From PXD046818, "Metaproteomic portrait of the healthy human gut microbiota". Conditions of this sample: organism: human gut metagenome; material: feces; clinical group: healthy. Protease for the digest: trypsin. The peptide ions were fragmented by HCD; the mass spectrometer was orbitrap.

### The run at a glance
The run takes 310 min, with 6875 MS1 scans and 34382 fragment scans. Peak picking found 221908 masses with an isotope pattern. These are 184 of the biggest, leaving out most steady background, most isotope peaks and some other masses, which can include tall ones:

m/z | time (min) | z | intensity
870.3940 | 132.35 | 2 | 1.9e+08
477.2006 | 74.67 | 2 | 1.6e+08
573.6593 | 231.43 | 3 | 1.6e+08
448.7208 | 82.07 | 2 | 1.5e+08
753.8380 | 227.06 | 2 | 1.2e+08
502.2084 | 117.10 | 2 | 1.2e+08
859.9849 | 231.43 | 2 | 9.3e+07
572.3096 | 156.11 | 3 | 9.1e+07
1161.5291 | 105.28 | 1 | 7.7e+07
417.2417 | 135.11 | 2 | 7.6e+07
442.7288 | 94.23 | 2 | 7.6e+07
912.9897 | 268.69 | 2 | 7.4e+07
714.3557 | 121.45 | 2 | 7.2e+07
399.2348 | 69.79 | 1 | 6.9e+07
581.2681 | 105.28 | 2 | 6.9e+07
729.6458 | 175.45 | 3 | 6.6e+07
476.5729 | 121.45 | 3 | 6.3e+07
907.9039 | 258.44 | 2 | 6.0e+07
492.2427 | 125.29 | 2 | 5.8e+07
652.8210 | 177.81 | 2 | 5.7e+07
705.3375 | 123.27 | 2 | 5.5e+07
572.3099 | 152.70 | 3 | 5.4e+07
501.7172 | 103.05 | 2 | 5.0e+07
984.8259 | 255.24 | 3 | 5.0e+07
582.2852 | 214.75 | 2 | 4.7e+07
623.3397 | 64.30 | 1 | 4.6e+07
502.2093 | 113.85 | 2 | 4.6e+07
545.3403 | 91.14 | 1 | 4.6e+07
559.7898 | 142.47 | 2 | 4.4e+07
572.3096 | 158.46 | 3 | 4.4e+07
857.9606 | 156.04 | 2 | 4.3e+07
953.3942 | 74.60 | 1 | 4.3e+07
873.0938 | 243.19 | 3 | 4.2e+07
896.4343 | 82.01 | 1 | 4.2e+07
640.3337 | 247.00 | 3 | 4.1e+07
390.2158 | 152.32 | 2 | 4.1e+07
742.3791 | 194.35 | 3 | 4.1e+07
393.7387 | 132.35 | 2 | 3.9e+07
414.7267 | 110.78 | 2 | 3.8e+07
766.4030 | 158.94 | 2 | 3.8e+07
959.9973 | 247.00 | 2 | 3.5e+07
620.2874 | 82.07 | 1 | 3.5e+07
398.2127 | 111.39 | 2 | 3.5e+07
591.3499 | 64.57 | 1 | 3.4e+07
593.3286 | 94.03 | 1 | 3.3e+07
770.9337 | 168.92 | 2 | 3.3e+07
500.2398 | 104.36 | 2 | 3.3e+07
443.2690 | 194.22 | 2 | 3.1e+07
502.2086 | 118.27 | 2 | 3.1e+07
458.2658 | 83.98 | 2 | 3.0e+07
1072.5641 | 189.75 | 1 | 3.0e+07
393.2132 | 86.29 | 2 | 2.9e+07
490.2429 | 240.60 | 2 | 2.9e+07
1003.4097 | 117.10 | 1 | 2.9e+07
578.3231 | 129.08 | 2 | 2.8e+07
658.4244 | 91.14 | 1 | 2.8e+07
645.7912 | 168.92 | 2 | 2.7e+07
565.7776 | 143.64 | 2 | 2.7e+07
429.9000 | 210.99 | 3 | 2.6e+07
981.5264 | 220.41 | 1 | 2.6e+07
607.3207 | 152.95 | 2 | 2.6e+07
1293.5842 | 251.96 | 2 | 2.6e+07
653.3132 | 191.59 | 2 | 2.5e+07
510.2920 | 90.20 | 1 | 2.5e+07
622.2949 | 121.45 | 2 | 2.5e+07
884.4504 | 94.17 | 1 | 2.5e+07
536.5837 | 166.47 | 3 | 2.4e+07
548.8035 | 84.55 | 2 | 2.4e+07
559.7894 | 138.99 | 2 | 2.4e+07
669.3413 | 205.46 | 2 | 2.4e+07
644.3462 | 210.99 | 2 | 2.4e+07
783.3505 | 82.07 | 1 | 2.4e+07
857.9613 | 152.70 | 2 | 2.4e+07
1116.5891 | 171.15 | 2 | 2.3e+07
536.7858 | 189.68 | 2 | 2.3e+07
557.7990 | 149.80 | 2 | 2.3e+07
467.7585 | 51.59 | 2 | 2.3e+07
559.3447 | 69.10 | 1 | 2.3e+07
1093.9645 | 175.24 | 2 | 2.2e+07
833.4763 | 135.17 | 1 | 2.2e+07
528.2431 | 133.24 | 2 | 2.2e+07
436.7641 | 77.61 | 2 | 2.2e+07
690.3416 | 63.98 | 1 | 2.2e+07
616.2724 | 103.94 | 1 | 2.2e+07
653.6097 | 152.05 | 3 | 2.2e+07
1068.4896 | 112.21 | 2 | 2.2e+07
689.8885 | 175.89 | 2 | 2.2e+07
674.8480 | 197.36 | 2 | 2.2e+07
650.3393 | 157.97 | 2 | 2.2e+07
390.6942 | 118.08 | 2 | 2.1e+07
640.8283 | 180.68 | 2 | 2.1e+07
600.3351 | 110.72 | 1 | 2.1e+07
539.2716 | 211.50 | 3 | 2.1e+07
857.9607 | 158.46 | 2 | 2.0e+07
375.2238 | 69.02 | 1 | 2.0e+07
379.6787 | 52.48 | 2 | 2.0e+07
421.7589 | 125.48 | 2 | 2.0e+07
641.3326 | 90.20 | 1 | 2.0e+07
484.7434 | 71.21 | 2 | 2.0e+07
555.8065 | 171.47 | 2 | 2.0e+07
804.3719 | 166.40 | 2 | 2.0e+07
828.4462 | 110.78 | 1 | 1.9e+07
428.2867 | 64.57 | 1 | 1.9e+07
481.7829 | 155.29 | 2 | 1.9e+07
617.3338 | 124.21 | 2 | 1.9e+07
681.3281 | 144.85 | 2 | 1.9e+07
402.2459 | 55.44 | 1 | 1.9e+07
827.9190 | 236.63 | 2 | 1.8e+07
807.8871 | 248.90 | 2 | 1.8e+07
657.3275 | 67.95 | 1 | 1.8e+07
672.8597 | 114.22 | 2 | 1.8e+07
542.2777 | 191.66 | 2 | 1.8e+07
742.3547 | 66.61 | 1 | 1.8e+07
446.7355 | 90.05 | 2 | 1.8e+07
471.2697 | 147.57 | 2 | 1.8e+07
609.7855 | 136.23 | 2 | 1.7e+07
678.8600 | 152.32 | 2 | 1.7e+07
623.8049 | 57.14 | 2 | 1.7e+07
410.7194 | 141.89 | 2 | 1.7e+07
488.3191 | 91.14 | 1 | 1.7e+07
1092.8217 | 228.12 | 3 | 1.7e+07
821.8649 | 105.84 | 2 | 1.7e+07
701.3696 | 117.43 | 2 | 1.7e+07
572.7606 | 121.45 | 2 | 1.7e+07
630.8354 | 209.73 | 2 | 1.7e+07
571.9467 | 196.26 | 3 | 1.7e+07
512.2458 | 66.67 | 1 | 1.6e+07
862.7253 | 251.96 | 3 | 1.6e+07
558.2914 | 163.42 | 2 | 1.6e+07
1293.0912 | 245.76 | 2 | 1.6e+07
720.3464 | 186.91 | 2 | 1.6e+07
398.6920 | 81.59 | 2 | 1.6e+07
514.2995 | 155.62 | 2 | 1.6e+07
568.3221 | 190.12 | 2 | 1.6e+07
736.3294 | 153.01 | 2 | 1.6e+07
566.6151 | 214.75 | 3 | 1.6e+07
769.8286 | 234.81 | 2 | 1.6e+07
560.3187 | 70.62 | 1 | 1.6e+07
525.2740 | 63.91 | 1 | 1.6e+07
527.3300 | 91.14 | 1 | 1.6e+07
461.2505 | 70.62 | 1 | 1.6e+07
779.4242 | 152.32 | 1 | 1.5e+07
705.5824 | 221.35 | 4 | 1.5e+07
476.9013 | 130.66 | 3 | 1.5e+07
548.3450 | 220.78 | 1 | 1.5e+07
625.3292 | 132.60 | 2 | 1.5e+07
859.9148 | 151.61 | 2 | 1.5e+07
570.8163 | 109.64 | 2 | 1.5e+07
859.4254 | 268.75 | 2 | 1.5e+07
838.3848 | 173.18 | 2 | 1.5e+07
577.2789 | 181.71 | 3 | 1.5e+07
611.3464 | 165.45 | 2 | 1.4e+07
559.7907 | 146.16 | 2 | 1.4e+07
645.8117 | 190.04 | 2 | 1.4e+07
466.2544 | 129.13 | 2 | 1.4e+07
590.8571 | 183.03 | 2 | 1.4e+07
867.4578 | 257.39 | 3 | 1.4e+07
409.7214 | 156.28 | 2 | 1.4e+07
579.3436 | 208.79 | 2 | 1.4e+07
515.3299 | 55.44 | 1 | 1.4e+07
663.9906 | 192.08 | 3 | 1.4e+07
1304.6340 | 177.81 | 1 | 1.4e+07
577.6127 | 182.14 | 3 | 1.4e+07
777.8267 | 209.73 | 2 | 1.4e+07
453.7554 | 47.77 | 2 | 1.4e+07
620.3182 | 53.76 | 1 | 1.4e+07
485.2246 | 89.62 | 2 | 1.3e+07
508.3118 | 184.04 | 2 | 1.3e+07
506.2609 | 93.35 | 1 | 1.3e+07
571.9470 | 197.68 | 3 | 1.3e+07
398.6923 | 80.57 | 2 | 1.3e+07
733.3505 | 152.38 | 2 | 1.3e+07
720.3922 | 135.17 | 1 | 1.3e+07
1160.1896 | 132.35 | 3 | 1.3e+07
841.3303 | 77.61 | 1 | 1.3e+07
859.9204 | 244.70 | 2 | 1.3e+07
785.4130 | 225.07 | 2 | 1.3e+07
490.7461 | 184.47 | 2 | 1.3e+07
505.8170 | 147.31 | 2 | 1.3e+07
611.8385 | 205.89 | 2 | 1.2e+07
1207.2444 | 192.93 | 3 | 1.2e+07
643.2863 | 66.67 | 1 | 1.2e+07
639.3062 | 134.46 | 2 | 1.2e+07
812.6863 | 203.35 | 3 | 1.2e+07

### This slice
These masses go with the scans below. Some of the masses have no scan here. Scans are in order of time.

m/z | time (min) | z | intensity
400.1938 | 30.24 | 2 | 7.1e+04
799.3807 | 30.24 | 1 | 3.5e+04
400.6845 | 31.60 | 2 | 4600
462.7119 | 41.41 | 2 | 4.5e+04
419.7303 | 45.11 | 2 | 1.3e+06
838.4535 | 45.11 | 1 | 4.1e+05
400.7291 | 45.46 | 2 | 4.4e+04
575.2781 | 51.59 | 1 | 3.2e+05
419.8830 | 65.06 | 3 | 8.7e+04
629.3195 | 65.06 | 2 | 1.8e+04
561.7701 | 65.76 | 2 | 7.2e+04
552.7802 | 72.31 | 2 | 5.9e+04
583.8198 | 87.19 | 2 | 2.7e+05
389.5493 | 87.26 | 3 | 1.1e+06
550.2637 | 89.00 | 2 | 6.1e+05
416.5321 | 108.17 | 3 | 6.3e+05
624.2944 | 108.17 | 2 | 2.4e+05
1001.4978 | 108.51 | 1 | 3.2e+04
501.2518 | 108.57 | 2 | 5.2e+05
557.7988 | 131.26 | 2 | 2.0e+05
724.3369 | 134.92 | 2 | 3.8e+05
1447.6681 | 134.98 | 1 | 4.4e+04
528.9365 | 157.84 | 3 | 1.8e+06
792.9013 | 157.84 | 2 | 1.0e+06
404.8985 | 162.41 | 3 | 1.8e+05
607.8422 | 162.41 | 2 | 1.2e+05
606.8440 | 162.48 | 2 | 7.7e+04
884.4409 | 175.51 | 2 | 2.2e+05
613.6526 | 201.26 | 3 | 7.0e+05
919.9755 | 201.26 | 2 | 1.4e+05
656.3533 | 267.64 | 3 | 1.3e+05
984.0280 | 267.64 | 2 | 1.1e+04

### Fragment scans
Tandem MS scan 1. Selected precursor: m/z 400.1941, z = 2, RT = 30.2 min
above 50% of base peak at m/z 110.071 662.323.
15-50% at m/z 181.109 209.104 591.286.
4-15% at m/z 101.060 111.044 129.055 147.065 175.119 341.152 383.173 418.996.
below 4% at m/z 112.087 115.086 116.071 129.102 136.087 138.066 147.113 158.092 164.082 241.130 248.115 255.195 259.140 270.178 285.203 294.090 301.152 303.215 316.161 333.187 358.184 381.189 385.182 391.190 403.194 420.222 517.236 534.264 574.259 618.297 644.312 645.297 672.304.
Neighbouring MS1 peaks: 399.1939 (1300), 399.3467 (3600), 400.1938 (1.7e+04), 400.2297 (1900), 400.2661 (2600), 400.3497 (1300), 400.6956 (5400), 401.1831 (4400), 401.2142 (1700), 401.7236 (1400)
Rank 1: HAGNSGTR - 0.99
Assignments:
110.071 → immonium H
112.087 → immonium R-NH3
158.092 → y1-NH3
175.119 → y1
181.109 → a2
209.104 → b2
248.115 → b3-H2O
259.140 → y2-NH3
316.161 → y3-NH3
333.187 → y3
391.190 → prec-H2O++
403.194 → y4-NH3
420.222 → y4
517.236 → y5-NH3
534.264 → y5
574.259 → y6-NH3
591.286 → y6
644.312 → y7-H2O
645.297 → y7-NH3
662.323 → y7

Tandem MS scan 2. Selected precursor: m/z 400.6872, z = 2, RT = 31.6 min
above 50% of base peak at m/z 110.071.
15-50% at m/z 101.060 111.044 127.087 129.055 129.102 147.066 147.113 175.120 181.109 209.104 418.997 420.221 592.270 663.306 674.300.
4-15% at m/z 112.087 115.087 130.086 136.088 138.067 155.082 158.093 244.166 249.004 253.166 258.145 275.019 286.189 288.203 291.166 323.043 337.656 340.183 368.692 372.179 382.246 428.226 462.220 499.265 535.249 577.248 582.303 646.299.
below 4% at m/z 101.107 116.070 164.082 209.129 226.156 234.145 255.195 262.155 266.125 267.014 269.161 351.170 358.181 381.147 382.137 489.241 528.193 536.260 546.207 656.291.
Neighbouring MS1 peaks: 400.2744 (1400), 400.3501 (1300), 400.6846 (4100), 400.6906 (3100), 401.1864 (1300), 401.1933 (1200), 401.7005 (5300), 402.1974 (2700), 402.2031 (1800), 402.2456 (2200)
Compared with scan 1, the neutral mass is about 0.99 Da heavier. Shared peaks include that scan's b2, y1 and y4. Shifted by that mass: that scan's y5 to 535.249, y6 to 592.270, y7 to 663.306.
Rank 1: HAGN[Deamidated]SGTR - 0.99
Assignments:
110.071 → immonium H
112.087 → immonium R-NH3
158.093 → y1-NH3
175.120 → y1
181.109 → a2
209.104 → b2
266.125 → b3
420.221 → y4
535.249 → y5
592.270 → y6
663.306 → y7

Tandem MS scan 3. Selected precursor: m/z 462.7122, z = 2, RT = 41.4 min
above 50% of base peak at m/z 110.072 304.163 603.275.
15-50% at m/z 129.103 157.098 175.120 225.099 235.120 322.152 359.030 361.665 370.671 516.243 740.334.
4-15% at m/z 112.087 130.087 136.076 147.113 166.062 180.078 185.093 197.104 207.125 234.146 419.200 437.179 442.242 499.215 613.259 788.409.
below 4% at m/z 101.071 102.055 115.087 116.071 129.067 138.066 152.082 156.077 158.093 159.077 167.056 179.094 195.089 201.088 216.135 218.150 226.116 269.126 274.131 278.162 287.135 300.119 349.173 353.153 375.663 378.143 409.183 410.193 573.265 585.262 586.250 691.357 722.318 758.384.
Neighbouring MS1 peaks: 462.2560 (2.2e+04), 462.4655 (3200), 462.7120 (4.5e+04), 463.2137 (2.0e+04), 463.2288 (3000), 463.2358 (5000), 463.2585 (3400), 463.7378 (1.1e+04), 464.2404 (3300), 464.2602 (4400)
Rank 1: SPHSPDER - 0.99
Assignments:
102.055 → immonium E
110.072 → immonium H
112.087 → immonium R-NH3
157.098 → a2
158.093 → y1-NH3
175.120 → y1
185.093 → b2
197.104 → internal HS-CO
207.125 → internal PH-CO
225.099 → internal HS
235.120 → internal PH
287.135 → y2-NH3
300.119 → internal SPD
304.163 → y2
322.152 → b3
361.665 → y6-H2O++
370.671 → y6++
409.183 → b4
410.193 → y7-H2O++
419.200 → y7++
437.179 → internal HSPD
499.215 → y4-NH3
516.243 → y4
585.262 → y5-H2O
586.250 → y5-NH3
603.275 → y5
722.318 → y6-H2O
740.334 → y6

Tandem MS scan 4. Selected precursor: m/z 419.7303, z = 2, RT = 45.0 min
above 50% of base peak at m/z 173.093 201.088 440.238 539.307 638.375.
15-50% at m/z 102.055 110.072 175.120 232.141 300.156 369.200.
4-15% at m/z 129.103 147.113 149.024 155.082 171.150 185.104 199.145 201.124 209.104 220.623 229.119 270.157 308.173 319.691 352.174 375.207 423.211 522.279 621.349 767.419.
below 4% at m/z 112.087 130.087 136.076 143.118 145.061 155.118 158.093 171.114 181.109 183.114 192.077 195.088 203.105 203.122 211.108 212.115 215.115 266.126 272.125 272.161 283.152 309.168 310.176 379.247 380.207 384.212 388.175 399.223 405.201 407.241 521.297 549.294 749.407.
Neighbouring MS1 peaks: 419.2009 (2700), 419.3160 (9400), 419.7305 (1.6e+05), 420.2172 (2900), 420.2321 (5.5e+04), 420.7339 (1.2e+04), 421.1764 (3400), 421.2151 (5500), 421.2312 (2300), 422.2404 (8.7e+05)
Rank 1: AEVVAHGR - 0.99
Assignments:
102.055 → immonium E
110.072 → immonium H
112.087 → immonium R-NH3
143.118 → internal VA-CO
158.093 → y1-NH3
171.114 → internal VA
171.150 → internal VV-CO
173.093 → a2
175.120 → y1
181.109 → internal AH-CO
195.088 → internal HG
199.145 → internal VV
201.088 → b2
201.124 → internal EV-CO
209.104 → internal AH
211.108 → internal EV-H2O
215.115 → y2-NH3
220.623 → y4++
229.119 → internal EV
232.141 → y2
266.126 → internal AHG
270.157 → y5++
272.161 → a3
300.156 → b3
308.173 → internal VAH
319.691 → y6++
352.174 → y3-NH3
369.200 → y3
375.207 → y7-H2O++
384.212 → y7++
399.223 → b4
407.241 → internal VVAH
423.211 → y4-NH3
440.238 → y4
522.279 → y5-NH3
539.307 → y5
621.349 → y6-NH3
638.375 → y6
749.407 → y7-H2O
767.419 → y7

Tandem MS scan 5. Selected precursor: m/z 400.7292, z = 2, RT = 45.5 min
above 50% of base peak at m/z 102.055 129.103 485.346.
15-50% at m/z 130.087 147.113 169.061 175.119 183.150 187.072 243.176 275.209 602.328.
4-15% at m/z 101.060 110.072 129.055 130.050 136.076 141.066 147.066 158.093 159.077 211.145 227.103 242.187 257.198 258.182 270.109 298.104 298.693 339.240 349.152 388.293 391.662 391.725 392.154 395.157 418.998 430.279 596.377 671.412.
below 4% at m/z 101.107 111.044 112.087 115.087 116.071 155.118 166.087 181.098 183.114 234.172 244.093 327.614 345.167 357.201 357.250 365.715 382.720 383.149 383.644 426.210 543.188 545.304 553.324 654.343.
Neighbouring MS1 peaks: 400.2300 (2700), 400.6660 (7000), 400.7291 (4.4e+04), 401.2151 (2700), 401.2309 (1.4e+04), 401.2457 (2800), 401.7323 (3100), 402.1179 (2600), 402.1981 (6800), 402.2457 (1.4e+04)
Rank 1: EGEPLKK - 0.98
Assignments:
101.107 → immonium K
102.055 → a1
129.103 → y1-H2O
130.087 → y1-NH3
147.113 → y1
159.077 → a2
169.061 → b2-H2O
183.150 → internal PL-CO
187.072 → b2
211.145 → internal PL
227.103 → internal EP
242.187 → internal LK
243.176 → y4++
257.198 → y2-H2O
258.182 → y2-NH3
275.209 → y2
298.104 → b3-H2O
298.693 → y5-H2O++
339.240 → internal PLK
388.293 → y3
391.725 → prec-H2O++
395.157 → b4-H2O
485.346 → y4
596.377 → y5-H2O
654.343 → b6
671.412 → y6

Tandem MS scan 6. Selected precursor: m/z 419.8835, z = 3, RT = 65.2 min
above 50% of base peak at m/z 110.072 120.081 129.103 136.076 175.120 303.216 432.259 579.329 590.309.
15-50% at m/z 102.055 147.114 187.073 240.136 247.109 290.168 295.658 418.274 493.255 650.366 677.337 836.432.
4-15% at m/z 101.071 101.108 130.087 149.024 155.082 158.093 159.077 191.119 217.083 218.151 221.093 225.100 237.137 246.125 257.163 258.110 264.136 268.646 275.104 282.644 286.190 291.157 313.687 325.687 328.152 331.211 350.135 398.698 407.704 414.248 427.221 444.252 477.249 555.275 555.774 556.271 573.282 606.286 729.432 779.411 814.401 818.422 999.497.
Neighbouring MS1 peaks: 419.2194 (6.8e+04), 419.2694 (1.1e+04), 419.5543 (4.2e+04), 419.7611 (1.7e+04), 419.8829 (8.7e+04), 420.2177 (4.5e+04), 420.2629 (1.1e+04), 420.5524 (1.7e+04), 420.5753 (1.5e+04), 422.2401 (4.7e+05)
Rank 1: KTDVHSPGNFR - 0.99
Assignments:
101.108 → a1
110.072 → immonium H
120.081 → immonium F
158.093 → y1-NH3
175.120 → y1
282.644 → b5-NH3++
291.157 → b5++
295.658 → y5++
328.152 → b3-NH3
398.698 → y7-H2O++
407.704 → y7++
427.221 → b4-NH3
444.252 → b4
493.255 → y4
556.271 → y10-H2O++
573.282 → y5-NH3
590.309 → y5
677.337 → y6
814.401 → y7

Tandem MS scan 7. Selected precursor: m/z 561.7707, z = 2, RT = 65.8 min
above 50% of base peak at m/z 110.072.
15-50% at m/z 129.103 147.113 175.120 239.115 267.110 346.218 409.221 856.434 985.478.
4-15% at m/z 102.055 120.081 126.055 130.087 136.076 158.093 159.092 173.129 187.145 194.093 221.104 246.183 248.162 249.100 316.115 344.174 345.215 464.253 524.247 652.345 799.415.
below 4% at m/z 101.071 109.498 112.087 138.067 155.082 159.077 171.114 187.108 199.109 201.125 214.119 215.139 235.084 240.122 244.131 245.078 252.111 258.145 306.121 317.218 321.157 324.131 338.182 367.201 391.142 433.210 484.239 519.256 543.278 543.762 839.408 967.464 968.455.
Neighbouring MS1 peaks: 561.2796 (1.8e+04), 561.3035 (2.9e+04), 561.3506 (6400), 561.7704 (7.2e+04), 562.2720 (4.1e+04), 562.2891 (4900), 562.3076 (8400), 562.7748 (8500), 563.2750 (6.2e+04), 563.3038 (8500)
Rank 1: HEGFKDAYR - 0.99
Assignments:
102.055 → immonium E
110.072 → immonium H
112.087 → immonium R-NH3
120.081 → immonium F
136.076 → immonium Y
158.093 → y1-NH3
175.120 → y1
239.115 → a2
244.131 → internal KD
249.100 → b2-H2O
267.110 → b2
306.121 → b3-H2O
321.157 → y2-NH3
324.131 → b3
338.182 → y2
409.221 → y3
484.239 → y8-H2O++
524.247 → y4
652.345 → y5
799.415 → y6
839.408 → y7-NH3
856.434 → y7
967.464 → y8-H2O
968.455 → y8-NH3
985.478 → y8

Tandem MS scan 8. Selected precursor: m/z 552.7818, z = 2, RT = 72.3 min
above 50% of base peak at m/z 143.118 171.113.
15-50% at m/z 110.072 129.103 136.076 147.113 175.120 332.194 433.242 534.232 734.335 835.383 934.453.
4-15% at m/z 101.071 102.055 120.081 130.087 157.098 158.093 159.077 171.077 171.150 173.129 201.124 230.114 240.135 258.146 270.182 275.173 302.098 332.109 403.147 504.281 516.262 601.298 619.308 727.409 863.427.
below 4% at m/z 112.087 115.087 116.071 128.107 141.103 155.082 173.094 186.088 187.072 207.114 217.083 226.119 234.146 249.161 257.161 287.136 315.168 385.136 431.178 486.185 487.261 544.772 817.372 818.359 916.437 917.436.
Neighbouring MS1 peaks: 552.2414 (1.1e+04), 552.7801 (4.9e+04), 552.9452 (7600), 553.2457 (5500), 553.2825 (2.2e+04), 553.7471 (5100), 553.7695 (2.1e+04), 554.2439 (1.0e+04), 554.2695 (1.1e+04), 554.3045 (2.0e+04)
Rank 1: AVVTDDATGQK - 0.99
Assignments:
101.071 → immonium Q
129.103 → y1-H2O
130.087 → y1-NH3
143.118 → a2
147.113 → y1
155.082 → internal AT-H2O
158.093 → internal GQ-CO
159.077 → internal TG
171.113 → b2
173.094 → internal AT
173.129 → internal VT-CO
186.088 → internal GQ
187.072 → internal DA
201.124 → internal VT
217.083 → internal TD
230.114 → internal ATG
257.161 → y2-H2O
258.146 → y2-NH3
270.182 → b3
275.173 → y2
287.136 → internal TGQ
302.098 → internal DDA
315.168 → y3-NH3
332.109 → internal TDD
332.194 → y3
403.147 → internal TDDA
431.178 → internal VTDD
433.242 → y4
504.281 → y5
601.298 → y6-H2O
619.308 → y6
734.335 → y7
817.372 → y8-H2O
818.359 → y8-NH3
835.383 → y8
916.437 → y9-H2O
917.436 → y9-H2O M+1
934.453 → y9

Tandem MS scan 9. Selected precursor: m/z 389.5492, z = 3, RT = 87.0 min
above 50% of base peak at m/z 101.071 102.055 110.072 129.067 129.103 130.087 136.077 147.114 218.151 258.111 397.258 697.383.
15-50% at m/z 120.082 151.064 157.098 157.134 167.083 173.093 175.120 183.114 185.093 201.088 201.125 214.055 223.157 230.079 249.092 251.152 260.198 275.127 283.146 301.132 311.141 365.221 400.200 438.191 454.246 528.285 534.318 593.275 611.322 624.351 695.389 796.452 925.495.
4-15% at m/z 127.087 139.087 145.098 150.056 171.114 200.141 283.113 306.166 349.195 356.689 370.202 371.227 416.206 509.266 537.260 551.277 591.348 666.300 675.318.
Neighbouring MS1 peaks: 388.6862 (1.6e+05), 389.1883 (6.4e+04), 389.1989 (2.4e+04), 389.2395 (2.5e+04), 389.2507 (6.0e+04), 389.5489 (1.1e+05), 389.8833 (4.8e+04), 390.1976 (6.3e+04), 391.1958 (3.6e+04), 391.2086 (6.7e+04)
Rank 1: IGAEVYHHLK - 0.99
Assignments:
102.055 → immonium E
110.072 → immonium H
129.103 → y1-H2O
130.087 → y1-NH3
136.077 → immonium Y
147.114 → y1
171.114 → b2
258.111 → internal GAE
260.198 → y2
349.195 → y5++
397.258 → y3
400.200 → internal VYH
438.191 → internal YHH
454.246 → y7-H2O++
534.318 → y4
537.260 → internal VYHH
551.277 → internal YHHL
697.383 → y5
796.452 → y6
925.495 → y7

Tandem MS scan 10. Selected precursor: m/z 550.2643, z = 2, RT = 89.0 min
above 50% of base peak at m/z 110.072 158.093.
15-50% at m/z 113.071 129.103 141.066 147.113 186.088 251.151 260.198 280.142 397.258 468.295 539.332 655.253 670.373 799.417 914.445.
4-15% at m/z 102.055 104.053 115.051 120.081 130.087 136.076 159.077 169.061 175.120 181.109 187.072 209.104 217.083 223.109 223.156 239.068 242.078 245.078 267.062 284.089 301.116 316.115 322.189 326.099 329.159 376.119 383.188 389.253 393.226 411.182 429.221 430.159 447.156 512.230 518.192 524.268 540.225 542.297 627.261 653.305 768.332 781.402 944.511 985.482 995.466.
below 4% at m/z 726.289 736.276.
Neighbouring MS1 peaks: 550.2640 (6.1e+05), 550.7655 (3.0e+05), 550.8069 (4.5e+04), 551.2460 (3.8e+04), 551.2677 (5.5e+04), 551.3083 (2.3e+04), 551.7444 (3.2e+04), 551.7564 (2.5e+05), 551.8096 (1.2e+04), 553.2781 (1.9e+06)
Rank 1: NADEMAAHLK - 0.99
Assignments:
102.055 → immonium E
104.053 → immonium M
110.072 → immonium H
129.103 → y1-H2O
130.087 → y1-NH3
147.113 → y1
158.093 → a2
159.077 → internal AD-CO
169.061 → b2-NH3
181.109 → internal AH-CO
186.088 → b2
187.072 → internal AD
209.104 → internal AH
217.083 → internal DE-CO
223.156 → internal HL-CO
245.078 → internal DE
251.151 → internal HL
260.198 → y2
280.142 → internal AAH
284.089 → b3-NH3
301.116 → b3
316.115 → internal ADE
322.189 → internal AHL
376.119 → internal DEM
393.226 → internal AAHL
397.258 → y3
411.182 → internal MAAH
430.159 → b4
447.156 → internal ADEM
468.295 → y4
539.332 → y5
670.373 → y6
781.402 → y7-H2O
799.417 → y7
914.445 → y8
985.482 → y9

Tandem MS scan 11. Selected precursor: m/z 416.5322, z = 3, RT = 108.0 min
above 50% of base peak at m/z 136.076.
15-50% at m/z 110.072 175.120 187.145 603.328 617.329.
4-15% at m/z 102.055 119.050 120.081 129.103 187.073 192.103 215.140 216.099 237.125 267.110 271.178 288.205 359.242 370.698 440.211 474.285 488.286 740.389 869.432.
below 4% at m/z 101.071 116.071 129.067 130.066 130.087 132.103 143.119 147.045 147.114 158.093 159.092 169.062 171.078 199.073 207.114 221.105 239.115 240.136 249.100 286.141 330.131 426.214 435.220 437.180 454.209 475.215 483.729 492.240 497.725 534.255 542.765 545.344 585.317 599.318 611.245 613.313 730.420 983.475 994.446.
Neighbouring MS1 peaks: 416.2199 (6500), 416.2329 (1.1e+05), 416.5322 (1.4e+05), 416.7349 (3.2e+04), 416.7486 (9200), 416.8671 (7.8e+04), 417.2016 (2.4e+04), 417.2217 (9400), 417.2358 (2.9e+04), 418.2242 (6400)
Rank 1: YTNEHEWIR - 0.99
Assignments:
102.055 → immonium E
110.072 → immonium H
136.076 → immonium Y
158.093 → y1-NH3
159.092 → immonium W
175.120 → y1
216.099 → internal TN
237.125 → a2
239.115 → internal EH-CO
249.100 → internal EH-H2O
267.110 → internal EH
271.178 → y2-NH3
288.205 → y2
370.698 → y5++
426.214 → y6-H2O++
435.220 → y6++
474.285 → y3
483.729 → y7-NH3++
492.240 → y7++
534.255 → y8-NH3++
542.765 → y8++
585.317 → y4-H2O
603.328 → y4
740.389 → y5
869.432 → y6
983.475 → y7

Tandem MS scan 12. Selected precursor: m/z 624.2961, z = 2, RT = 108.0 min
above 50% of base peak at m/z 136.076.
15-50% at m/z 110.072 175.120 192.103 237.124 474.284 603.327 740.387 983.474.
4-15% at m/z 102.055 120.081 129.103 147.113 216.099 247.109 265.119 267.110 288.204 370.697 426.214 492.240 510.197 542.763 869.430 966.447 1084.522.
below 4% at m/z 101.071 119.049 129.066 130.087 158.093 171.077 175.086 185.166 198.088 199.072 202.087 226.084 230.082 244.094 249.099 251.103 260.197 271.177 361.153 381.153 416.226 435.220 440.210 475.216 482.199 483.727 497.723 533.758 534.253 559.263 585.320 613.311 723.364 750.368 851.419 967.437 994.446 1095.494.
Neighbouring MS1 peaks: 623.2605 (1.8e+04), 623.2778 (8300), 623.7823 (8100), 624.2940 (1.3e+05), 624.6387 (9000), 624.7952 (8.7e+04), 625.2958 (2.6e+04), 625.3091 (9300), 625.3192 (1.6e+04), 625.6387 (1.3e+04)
Same neutral mass as scan 11, at another charge and at about the same time. The peaks in common include that scan's y4, y5, y5++, y6, y6++, y7, y7++ and y8++.
Rank 1: YTNEHEWIR - 0.99
Assignments:
102.055 → immonium E
110.072 → immonium H
136.076 → immonium Y
158.093 → y1-NH3
175.120 → y1
198.088 → internal TN-H2O
216.099 → internal TN
226.084 → internal NE-H2O
237.124 → a2
244.094 → internal NE
247.109 → b2-H2O
249.099 → internal EH-H2O
265.119 → b2
267.110 → internal EH
271.177 → y2-NH3
288.204 → y2
361.153 → b3-H2O
370.697 → y5++
381.153 → internal NEH
426.214 → y6-H2O++
435.220 → y6++
474.284 → y3
482.199 → internal TNEH
483.727 → y7-NH3++
492.240 → y7++
510.197 → internal NEHE
533.758 → y8-H2O++
534.253 → y8-NH3++
542.763 → y8++
585.320 → y4-H2O
603.327 → y4
723.364 → y5-NH3
740.387 → y5
851.419 → y6-H2O
869.430 → y6
966.447 → y7-NH3
983.474 → y7
1084.522 → y8

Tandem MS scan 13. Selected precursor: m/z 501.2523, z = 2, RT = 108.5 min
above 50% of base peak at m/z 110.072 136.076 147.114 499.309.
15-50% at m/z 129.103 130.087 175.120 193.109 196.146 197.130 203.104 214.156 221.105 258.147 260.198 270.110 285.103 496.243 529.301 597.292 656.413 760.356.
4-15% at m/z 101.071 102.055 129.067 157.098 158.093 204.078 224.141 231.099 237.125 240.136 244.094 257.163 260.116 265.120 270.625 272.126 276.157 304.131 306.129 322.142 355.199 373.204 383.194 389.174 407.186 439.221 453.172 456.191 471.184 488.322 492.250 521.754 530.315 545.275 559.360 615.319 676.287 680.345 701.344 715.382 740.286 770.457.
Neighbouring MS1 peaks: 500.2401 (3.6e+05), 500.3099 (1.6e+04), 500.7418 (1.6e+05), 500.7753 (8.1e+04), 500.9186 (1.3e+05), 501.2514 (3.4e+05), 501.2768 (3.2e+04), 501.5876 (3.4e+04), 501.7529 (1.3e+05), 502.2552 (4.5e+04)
Rank 1: QLYTGYEK - 0.99
Assignments:
101.071 → a1
102.055 → immonium E
129.103 → y1-H2O
130.087 → y1-NH3
136.076 → immonium Y
147.114 → y1
214.156 → a2
224.141 → b2-H2O
258.147 → y2-H2O
276.157 → y2
304.131 → internal YTG-H2O
322.142 → internal YTG
439.221 → y3
492.250 → prec-H2O++
496.243 → y4
545.275 → b5-H2O
597.292 → y5
760.356 → y6
Apparently also in the isolation window: HM[Oxidation]WPGDIK (2+), giving y2 260.198, b2 285.103, b3 471.184, y5 529.301, y6 715.382, b6 740.286

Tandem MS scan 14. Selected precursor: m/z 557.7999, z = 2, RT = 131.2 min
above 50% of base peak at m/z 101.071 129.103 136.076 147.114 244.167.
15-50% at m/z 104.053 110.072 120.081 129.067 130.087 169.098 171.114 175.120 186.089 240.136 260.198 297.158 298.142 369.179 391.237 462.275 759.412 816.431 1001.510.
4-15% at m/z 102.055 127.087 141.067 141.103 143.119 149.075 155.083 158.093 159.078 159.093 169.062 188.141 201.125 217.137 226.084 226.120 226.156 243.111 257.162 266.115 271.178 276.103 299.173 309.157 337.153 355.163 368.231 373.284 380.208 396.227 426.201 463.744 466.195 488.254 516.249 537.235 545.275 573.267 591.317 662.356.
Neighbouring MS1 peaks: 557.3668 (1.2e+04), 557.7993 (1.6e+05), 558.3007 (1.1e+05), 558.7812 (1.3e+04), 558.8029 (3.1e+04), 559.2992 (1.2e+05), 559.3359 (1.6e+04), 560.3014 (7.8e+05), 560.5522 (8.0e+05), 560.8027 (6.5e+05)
Rank 1: IGQGPAEAFPK - 0.99
Assignments:
101.071 → immonium Q
102.055 → immonium E
120.081 → immonium F
129.103 → y1-H2O
130.087 → y1-NH3
143.119 → a2
147.114 → y1
171.114 → b2
226.120 → internal GPA
226.156 → y2-H2O
243.111 → internal GQG
244.167 → y2
271.178 → a3
298.142 → internal PAE
299.173 → b3
355.163 → internal GPAE
369.179 → internal PAEA
380.208 → y7++
391.237 → y3
462.275 → y4
463.744 → y9-H2O++
516.249 → internal PAEAF
591.317 → y5
662.356 → y6
759.412 → y7
816.431 → y8
1001.510 → y10

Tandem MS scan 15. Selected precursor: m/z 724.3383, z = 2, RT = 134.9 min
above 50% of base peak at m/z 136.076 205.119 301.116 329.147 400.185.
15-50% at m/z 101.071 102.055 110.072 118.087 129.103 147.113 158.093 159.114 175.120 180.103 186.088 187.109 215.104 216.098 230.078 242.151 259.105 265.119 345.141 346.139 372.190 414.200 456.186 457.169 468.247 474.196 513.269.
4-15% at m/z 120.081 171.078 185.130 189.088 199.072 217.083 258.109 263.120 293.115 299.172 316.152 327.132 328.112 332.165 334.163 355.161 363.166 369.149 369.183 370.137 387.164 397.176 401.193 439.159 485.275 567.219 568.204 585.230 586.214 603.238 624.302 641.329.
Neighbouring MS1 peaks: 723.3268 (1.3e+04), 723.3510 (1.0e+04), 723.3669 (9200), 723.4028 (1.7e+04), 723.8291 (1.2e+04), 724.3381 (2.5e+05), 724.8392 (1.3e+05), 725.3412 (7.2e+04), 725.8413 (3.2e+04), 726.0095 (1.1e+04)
Rank 1: VDNALQSGNSQESV - 0.99
Assignments:
101.071 → immonium Q
102.055 → immonium E
118.087 → y1
187.109 → a2
205.119 → y2
215.104 → b2
259.105 → internal SGN
299.172 → internal NAL
301.116 → internal DNA
316.152 → y3-H2O
327.132 → internal SQE-H2O
329.147 → b3
334.163 → y3
345.141 → internal SQE
346.139 → internal SGNS
372.190 → a4
387.164 → internal QSGN
400.185 → b4
414.200 → internal DNAL
485.275 → a5
513.269 → b5
624.302 → b6-NH3
641.329 → b6

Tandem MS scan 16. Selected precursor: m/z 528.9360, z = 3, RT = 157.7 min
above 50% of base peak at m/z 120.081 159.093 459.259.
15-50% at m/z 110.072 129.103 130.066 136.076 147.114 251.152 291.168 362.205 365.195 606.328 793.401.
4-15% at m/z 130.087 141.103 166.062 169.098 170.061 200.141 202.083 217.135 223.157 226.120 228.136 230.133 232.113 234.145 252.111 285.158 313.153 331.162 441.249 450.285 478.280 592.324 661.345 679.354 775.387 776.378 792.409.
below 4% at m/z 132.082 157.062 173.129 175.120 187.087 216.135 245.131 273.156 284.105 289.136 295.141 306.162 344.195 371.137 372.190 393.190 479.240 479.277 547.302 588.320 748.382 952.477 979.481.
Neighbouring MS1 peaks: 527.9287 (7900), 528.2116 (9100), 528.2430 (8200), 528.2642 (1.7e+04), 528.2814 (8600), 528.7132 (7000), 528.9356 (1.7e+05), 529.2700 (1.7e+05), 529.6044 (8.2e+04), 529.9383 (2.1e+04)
Rank 1: LHNLNSNWFPAGSK - 0.99
Assignments:
110.072 → immonium H
120.081 → immonium F
129.103 → y1-H2O
130.087 → y1-NH3
141.103 → internal PA-CO
147.114 → y1
159.093 → immonium W
169.098 → internal PA
200.141 → internal NL-CO
202.083 → internal NS
216.135 → y2-H2O
217.135 → internal FP-CO
223.157 → a2
226.120 → internal PAG
228.136 → internal NL
230.133 → y5++
234.145 → y2
245.131 → internal FP
251.152 → b2
252.111 → internal HN
273.156 → y3-H2O
291.168 → y3
313.153 → internal PAGS
344.195 → y4-H2O
362.205 → y4
365.195 → b3
441.249 → y5-H2O
450.285 → a4
459.259 → y5
478.280 → b4
479.240 → internal HNLN
588.320 → y6-H2O
592.324 → b5
606.328 → y6
661.345 → b6-H2O
679.354 → b6
775.387 → b7-H2O
776.378 → b7-NH3
792.409 → y7
793.401 → b7
979.481 → b8

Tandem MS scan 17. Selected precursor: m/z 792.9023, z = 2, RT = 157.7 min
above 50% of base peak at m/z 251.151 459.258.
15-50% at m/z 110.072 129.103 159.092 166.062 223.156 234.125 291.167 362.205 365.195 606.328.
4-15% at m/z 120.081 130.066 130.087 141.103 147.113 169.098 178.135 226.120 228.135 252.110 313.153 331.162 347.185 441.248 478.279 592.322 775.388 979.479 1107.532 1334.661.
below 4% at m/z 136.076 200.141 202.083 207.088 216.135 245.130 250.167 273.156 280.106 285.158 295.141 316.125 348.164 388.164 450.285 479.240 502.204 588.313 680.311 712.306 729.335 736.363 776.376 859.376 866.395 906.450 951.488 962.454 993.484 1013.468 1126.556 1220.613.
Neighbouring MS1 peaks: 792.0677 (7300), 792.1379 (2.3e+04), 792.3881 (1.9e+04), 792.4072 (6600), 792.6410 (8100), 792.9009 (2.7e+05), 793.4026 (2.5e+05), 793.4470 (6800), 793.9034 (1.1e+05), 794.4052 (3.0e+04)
The same neutral mass as scan 16, at another charge and at about the same time. Shared peaks include that scan's b4, b5, b8, y1, y3, y4, y5 and y6.
Rank 1: LHNLNSNWFPAGSK - 0.99
Assignments:
110.072 → immonium H
120.081 → immonium F
129.103 → y1-H2O
130.087 → y1-NH3
141.103 → internal PA-CO
147.113 → y1
159.092 → immonium W
169.098 → internal PA
200.141 → internal NL-CO
202.083 → internal NS
216.135 → y2-H2O
223.156 → a2
226.120 → internal PAG
228.135 → internal NL
245.130 → internal FP
251.151 → b2
252.110 → internal HN
273.156 → y3-H2O
291.167 → y3
313.153 → internal PAGS
316.125 → internal NSN
347.185 → b3-H2O
348.164 → b3-NH3
362.205 → y4
365.195 → b3
388.164 → internal SNW
441.248 → y5-H2O
450.285 → a4
459.258 → y5
478.279 → b4
479.240 → internal HNLN
502.204 → internal NSNW
588.313 → y6-H2O
592.322 → b5
606.328 → y6
736.363 → y13++
775.388 → b7-H2O
776.376 → b7-NH3
906.450 → y8
951.488 → a8
962.454 → b8-NH3
979.479 → b8
993.484 → y9
1107.532 → y10
1126.556 → b9
1220.613 → y11
1334.661 → y12

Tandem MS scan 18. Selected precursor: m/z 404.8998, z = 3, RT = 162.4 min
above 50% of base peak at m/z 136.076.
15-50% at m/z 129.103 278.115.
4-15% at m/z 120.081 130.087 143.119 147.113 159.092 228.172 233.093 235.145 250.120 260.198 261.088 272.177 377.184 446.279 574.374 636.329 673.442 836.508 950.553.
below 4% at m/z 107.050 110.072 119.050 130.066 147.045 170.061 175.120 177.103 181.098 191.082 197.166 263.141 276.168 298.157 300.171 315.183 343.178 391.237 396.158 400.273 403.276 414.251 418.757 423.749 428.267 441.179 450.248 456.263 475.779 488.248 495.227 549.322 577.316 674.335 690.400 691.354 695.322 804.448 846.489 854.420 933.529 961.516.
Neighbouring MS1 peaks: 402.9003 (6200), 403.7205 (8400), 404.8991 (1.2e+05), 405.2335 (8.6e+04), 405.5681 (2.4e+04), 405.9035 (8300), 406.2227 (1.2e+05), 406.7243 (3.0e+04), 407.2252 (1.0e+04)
Rank 1: VYNYVKWIK - 0.99
Assignments:
129.103 → y1-H2O
130.087 → y1-NH3
136.076 → immonium Y
147.113 → y1
159.092 → immonium W
228.172 → internal VK
235.145 → a2
250.120 → internal YN-CO
260.198 → y2
263.141 → b2
272.177 → internal WI-CO
278.115 → internal YN
300.171 → internal WI
315.183 → internal KW
377.184 → b3
391.237 → internal YVK
414.251 → internal VKW
418.757 → y6++
428.267 → y3-H2O
441.179 → internal YNY
446.279 → y3
475.779 → y7++
574.374 → y4
577.316 → internal YVKW
673.442 → y5
836.508 → y6
933.529 → y7-NH3
950.553 → y7

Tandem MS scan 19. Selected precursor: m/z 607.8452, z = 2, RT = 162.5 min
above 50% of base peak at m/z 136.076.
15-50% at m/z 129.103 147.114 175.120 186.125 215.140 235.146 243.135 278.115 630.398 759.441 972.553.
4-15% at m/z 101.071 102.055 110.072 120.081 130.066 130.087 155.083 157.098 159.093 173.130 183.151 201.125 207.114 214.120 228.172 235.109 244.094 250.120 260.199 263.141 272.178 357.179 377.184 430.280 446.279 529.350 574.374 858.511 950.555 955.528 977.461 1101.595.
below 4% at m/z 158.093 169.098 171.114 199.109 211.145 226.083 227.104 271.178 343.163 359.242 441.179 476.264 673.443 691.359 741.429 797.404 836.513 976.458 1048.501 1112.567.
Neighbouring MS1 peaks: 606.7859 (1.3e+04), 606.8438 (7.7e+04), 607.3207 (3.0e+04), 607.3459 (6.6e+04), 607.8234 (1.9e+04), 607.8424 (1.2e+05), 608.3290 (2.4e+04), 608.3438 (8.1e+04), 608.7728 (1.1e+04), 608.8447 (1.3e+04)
Rank 1: VYNYVKWIK selected as M+2 - 0.98
Assignments:
129.103 → y1-H2O
130.087 → y1-NH3
136.076 → immonium Y
147.114 → y1
159.093 → immonium W
235.146 → a2
260.199 → y2
263.141 → b2
377.184 → b3
441.179 → internal YNY
446.279 → y3
574.374 → y4
673.443 → y5
836.513 → y6
950.555 → y7

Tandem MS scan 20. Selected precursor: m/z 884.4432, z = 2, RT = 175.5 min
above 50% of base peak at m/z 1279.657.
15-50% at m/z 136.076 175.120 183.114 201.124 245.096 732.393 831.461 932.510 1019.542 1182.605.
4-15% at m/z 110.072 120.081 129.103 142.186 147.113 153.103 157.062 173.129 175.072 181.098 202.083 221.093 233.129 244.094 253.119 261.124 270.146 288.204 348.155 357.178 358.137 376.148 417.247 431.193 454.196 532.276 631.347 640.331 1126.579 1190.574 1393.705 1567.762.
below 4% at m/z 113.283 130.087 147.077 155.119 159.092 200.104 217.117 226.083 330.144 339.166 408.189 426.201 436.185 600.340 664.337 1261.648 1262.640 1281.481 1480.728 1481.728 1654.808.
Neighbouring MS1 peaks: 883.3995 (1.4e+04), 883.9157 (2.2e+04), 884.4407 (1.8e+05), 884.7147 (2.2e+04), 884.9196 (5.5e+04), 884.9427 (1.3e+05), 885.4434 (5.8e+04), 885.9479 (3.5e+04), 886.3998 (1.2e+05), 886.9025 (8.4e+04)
Rank 1: ISSSNPYSTVTVDEIR - 0.99
Assignments:
136.076 → immonium Y
147.077 → internal SS-CO
157.062 → internal SS-H2O
173.129 → a2
175.072 → internal SS
175.120 → y1
183.114 → b2-H2O
201.124 → b2
202.083 → internal SN
233.129 → internal PY-CO
261.124 → internal PY
270.146 → b3-H2O
288.204 → y2
330.144 → internal PYS-H2O
348.155 → internal PYS
357.178 → b4-H2O
376.148 → internal SSSN
417.247 → y3
532.276 → y4
631.347 → y5
640.331 → y11++
732.393 → y6
831.461 → y7
932.510 → y8
1019.542 → y9
1182.605 → y10
1261.648 → y11-H2O
1262.640 → y11-NH3
1279.657 → y11
1393.705 → y12
1480.728 → y13
1481.728 → y13 M+1
1567.762 → y14
1654.808 → y15

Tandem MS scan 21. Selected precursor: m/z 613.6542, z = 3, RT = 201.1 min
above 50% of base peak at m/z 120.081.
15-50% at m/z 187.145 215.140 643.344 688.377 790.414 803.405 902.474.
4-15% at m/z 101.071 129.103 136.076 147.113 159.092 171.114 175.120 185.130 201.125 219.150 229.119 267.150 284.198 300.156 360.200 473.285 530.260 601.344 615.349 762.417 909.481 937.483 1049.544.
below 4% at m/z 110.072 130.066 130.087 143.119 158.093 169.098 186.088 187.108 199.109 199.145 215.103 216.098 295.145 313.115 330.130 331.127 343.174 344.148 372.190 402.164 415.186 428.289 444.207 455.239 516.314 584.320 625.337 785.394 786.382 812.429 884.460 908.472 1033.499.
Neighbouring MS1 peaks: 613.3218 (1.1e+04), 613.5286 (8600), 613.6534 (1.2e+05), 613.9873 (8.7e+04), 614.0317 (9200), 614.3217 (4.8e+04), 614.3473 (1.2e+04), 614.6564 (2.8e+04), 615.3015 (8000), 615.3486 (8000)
Rank 1: KAGDTGIFFVDSQLGQR - 0.99
Assignments:
101.071 → immonium Q
120.081 → immonium F
143.119 → internal GI-CO
158.093 → y1-NH3
171.114 → internal GI
175.120 → y1
186.088 → internal GQ
187.108 → internal VD-CO
215.103 → internal VD
216.098 → internal SQ
267.150 → internal FF-CO
295.145 → internal FF
313.115 → internal DSQ-H2O
331.127 → internal DSQ
343.174 → y3-NH3
360.200 → y3
372.190 → b4
473.285 → y4
530.260 → b6
584.320 → y5-NH3
601.344 → y5
615.349 → a7
625.337 → b7-H2O
643.344 → b7
688.377 → y6
762.417 → a8
785.394 → y7-H2O
786.382 → y7-NH3
790.414 → b8
803.405 → y7
884.460 → y8-H2O
902.474 → y8
909.481 → a9
937.483 → b9
1049.544 → y9

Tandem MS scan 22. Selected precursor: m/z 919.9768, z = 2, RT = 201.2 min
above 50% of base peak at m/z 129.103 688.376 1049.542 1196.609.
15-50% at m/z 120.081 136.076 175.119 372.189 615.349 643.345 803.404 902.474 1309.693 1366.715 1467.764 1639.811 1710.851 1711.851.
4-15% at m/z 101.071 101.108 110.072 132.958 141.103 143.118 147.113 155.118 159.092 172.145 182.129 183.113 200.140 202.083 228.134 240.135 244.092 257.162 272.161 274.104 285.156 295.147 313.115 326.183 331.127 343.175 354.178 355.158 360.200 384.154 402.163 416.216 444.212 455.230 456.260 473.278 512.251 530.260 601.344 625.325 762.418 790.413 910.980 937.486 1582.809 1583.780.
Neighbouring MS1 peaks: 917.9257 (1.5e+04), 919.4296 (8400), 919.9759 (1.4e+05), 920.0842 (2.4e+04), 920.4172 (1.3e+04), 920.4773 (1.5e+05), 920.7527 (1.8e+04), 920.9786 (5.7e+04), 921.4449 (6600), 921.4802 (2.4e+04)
Same neutral mass as scan 21, at another charge and at about the same time. The peaks in common include scan 21's b9, y1, y3, y5, y6, y7, y8 and y9.
Rank 1: KAGDTGIFFVDSQLGQR - 0.99
Assignments:
101.071 → immonium Q
101.108 → a1
120.081 → immonium F
172.145 → a2
175.119 → y1
182.129 → b2-H2O
183.113 → b2-NH3
200.140 → b2
240.135 → b3-NH3
244.092 → internal AGD
257.162 → b3
272.161 → internal TGI
274.104 → internal GDT
295.147 → internal FF
313.115 → internal DSQ-H2O
331.127 → internal DSQ
343.175 → y3-NH3
354.178 → b4-H2O
360.200 → y3
372.189 → b4
444.212 → internal DSQL
455.230 → b5-H2O
456.260 → y4-NH3
512.251 → b6-H2O
530.260 → b6
601.344 → y5
615.349 → a7
643.345 → b7
688.376 → y6
762.418 → a8
790.413 → b8
803.404 → y7
902.474 → y8
910.980 → prec-H2O++
937.486 → b9
1049.542 → y9
1196.609 → y10
1309.693 → y11
1366.715 → y12
1467.764 → y13
1639.811 → y15
1710.851 → y16
1711.851 → y16 M+1

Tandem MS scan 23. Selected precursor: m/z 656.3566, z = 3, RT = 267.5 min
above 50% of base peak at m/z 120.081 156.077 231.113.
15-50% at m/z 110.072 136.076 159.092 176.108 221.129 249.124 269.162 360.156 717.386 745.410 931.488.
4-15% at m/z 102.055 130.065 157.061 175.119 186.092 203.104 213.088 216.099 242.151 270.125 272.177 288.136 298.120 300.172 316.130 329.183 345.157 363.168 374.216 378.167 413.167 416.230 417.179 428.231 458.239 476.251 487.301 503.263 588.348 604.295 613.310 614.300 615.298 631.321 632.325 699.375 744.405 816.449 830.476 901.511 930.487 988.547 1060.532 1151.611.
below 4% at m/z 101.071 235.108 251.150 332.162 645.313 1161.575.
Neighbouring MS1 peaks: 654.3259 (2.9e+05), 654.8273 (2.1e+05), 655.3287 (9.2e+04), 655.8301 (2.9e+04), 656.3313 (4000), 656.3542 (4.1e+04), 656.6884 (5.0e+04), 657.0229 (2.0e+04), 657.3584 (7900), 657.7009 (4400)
Rank 1: KSTAESIVYSALETLAQR - 0.99
Assignments:
101.071 → immonium Q
102.055 → immonium E
136.076 → immonium Y
175.119 → y1
374.216 → y3
487.301 → y4
588.348 → y5
604.295 → b6
699.375 → b7-H2O
717.386 → b7
816.449 → b8
830.476 → y7
901.511 → y8
988.547 → y9
1151.611 → y10

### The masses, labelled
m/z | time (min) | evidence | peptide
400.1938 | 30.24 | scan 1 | HAGNSGTR
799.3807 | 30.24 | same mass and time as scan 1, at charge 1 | HAGNSGTR
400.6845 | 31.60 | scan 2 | HAGN[Deamidated]SGTR
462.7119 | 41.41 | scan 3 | SPHSPDER
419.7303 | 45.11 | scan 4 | AEVVAHGR
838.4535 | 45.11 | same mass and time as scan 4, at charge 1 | AEVVAHGR
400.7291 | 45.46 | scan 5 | EGEPLKK
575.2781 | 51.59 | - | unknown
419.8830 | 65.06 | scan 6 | KTDVHSPGNFR
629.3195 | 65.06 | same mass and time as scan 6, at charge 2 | KTDVHSPGNFR
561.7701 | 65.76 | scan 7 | HEGFKDAYR
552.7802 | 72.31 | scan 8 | AVVTDDATGQK
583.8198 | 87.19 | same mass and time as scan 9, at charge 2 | IGAEVYHHLK
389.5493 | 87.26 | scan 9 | IGAEVYHHLK
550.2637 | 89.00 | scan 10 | NADEMAAHLK
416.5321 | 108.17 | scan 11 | YTNEHEWIR
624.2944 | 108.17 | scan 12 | YTNEHEWIR
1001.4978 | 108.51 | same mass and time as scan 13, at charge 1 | QLYTGYEK
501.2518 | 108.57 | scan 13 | QLYTGYEK
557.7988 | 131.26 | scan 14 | IGQGPAEAFPK
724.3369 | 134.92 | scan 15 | VDNALQSGNSQESV
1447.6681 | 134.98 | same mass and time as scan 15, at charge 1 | VDNALQSGNSQESV
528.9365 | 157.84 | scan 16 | LHNLNSNWFPAGSK
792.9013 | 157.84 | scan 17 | LHNLNSNWFPAGSK
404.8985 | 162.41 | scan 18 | VYNYVKWIK
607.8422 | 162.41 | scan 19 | VYNYVKWIK selected as M+2
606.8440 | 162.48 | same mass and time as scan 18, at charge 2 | VYNYVKWIK
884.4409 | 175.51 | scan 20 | ISSSNPYSTVTVDEIR
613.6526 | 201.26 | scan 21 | KAGDTGIFFVDSQLGQR
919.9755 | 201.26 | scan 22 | KAGDTGIFFVDSQLGQR
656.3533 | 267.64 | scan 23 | KSTAESIVYSALETLAQR
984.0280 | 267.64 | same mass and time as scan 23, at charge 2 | KSTAESIVYSALETLAQR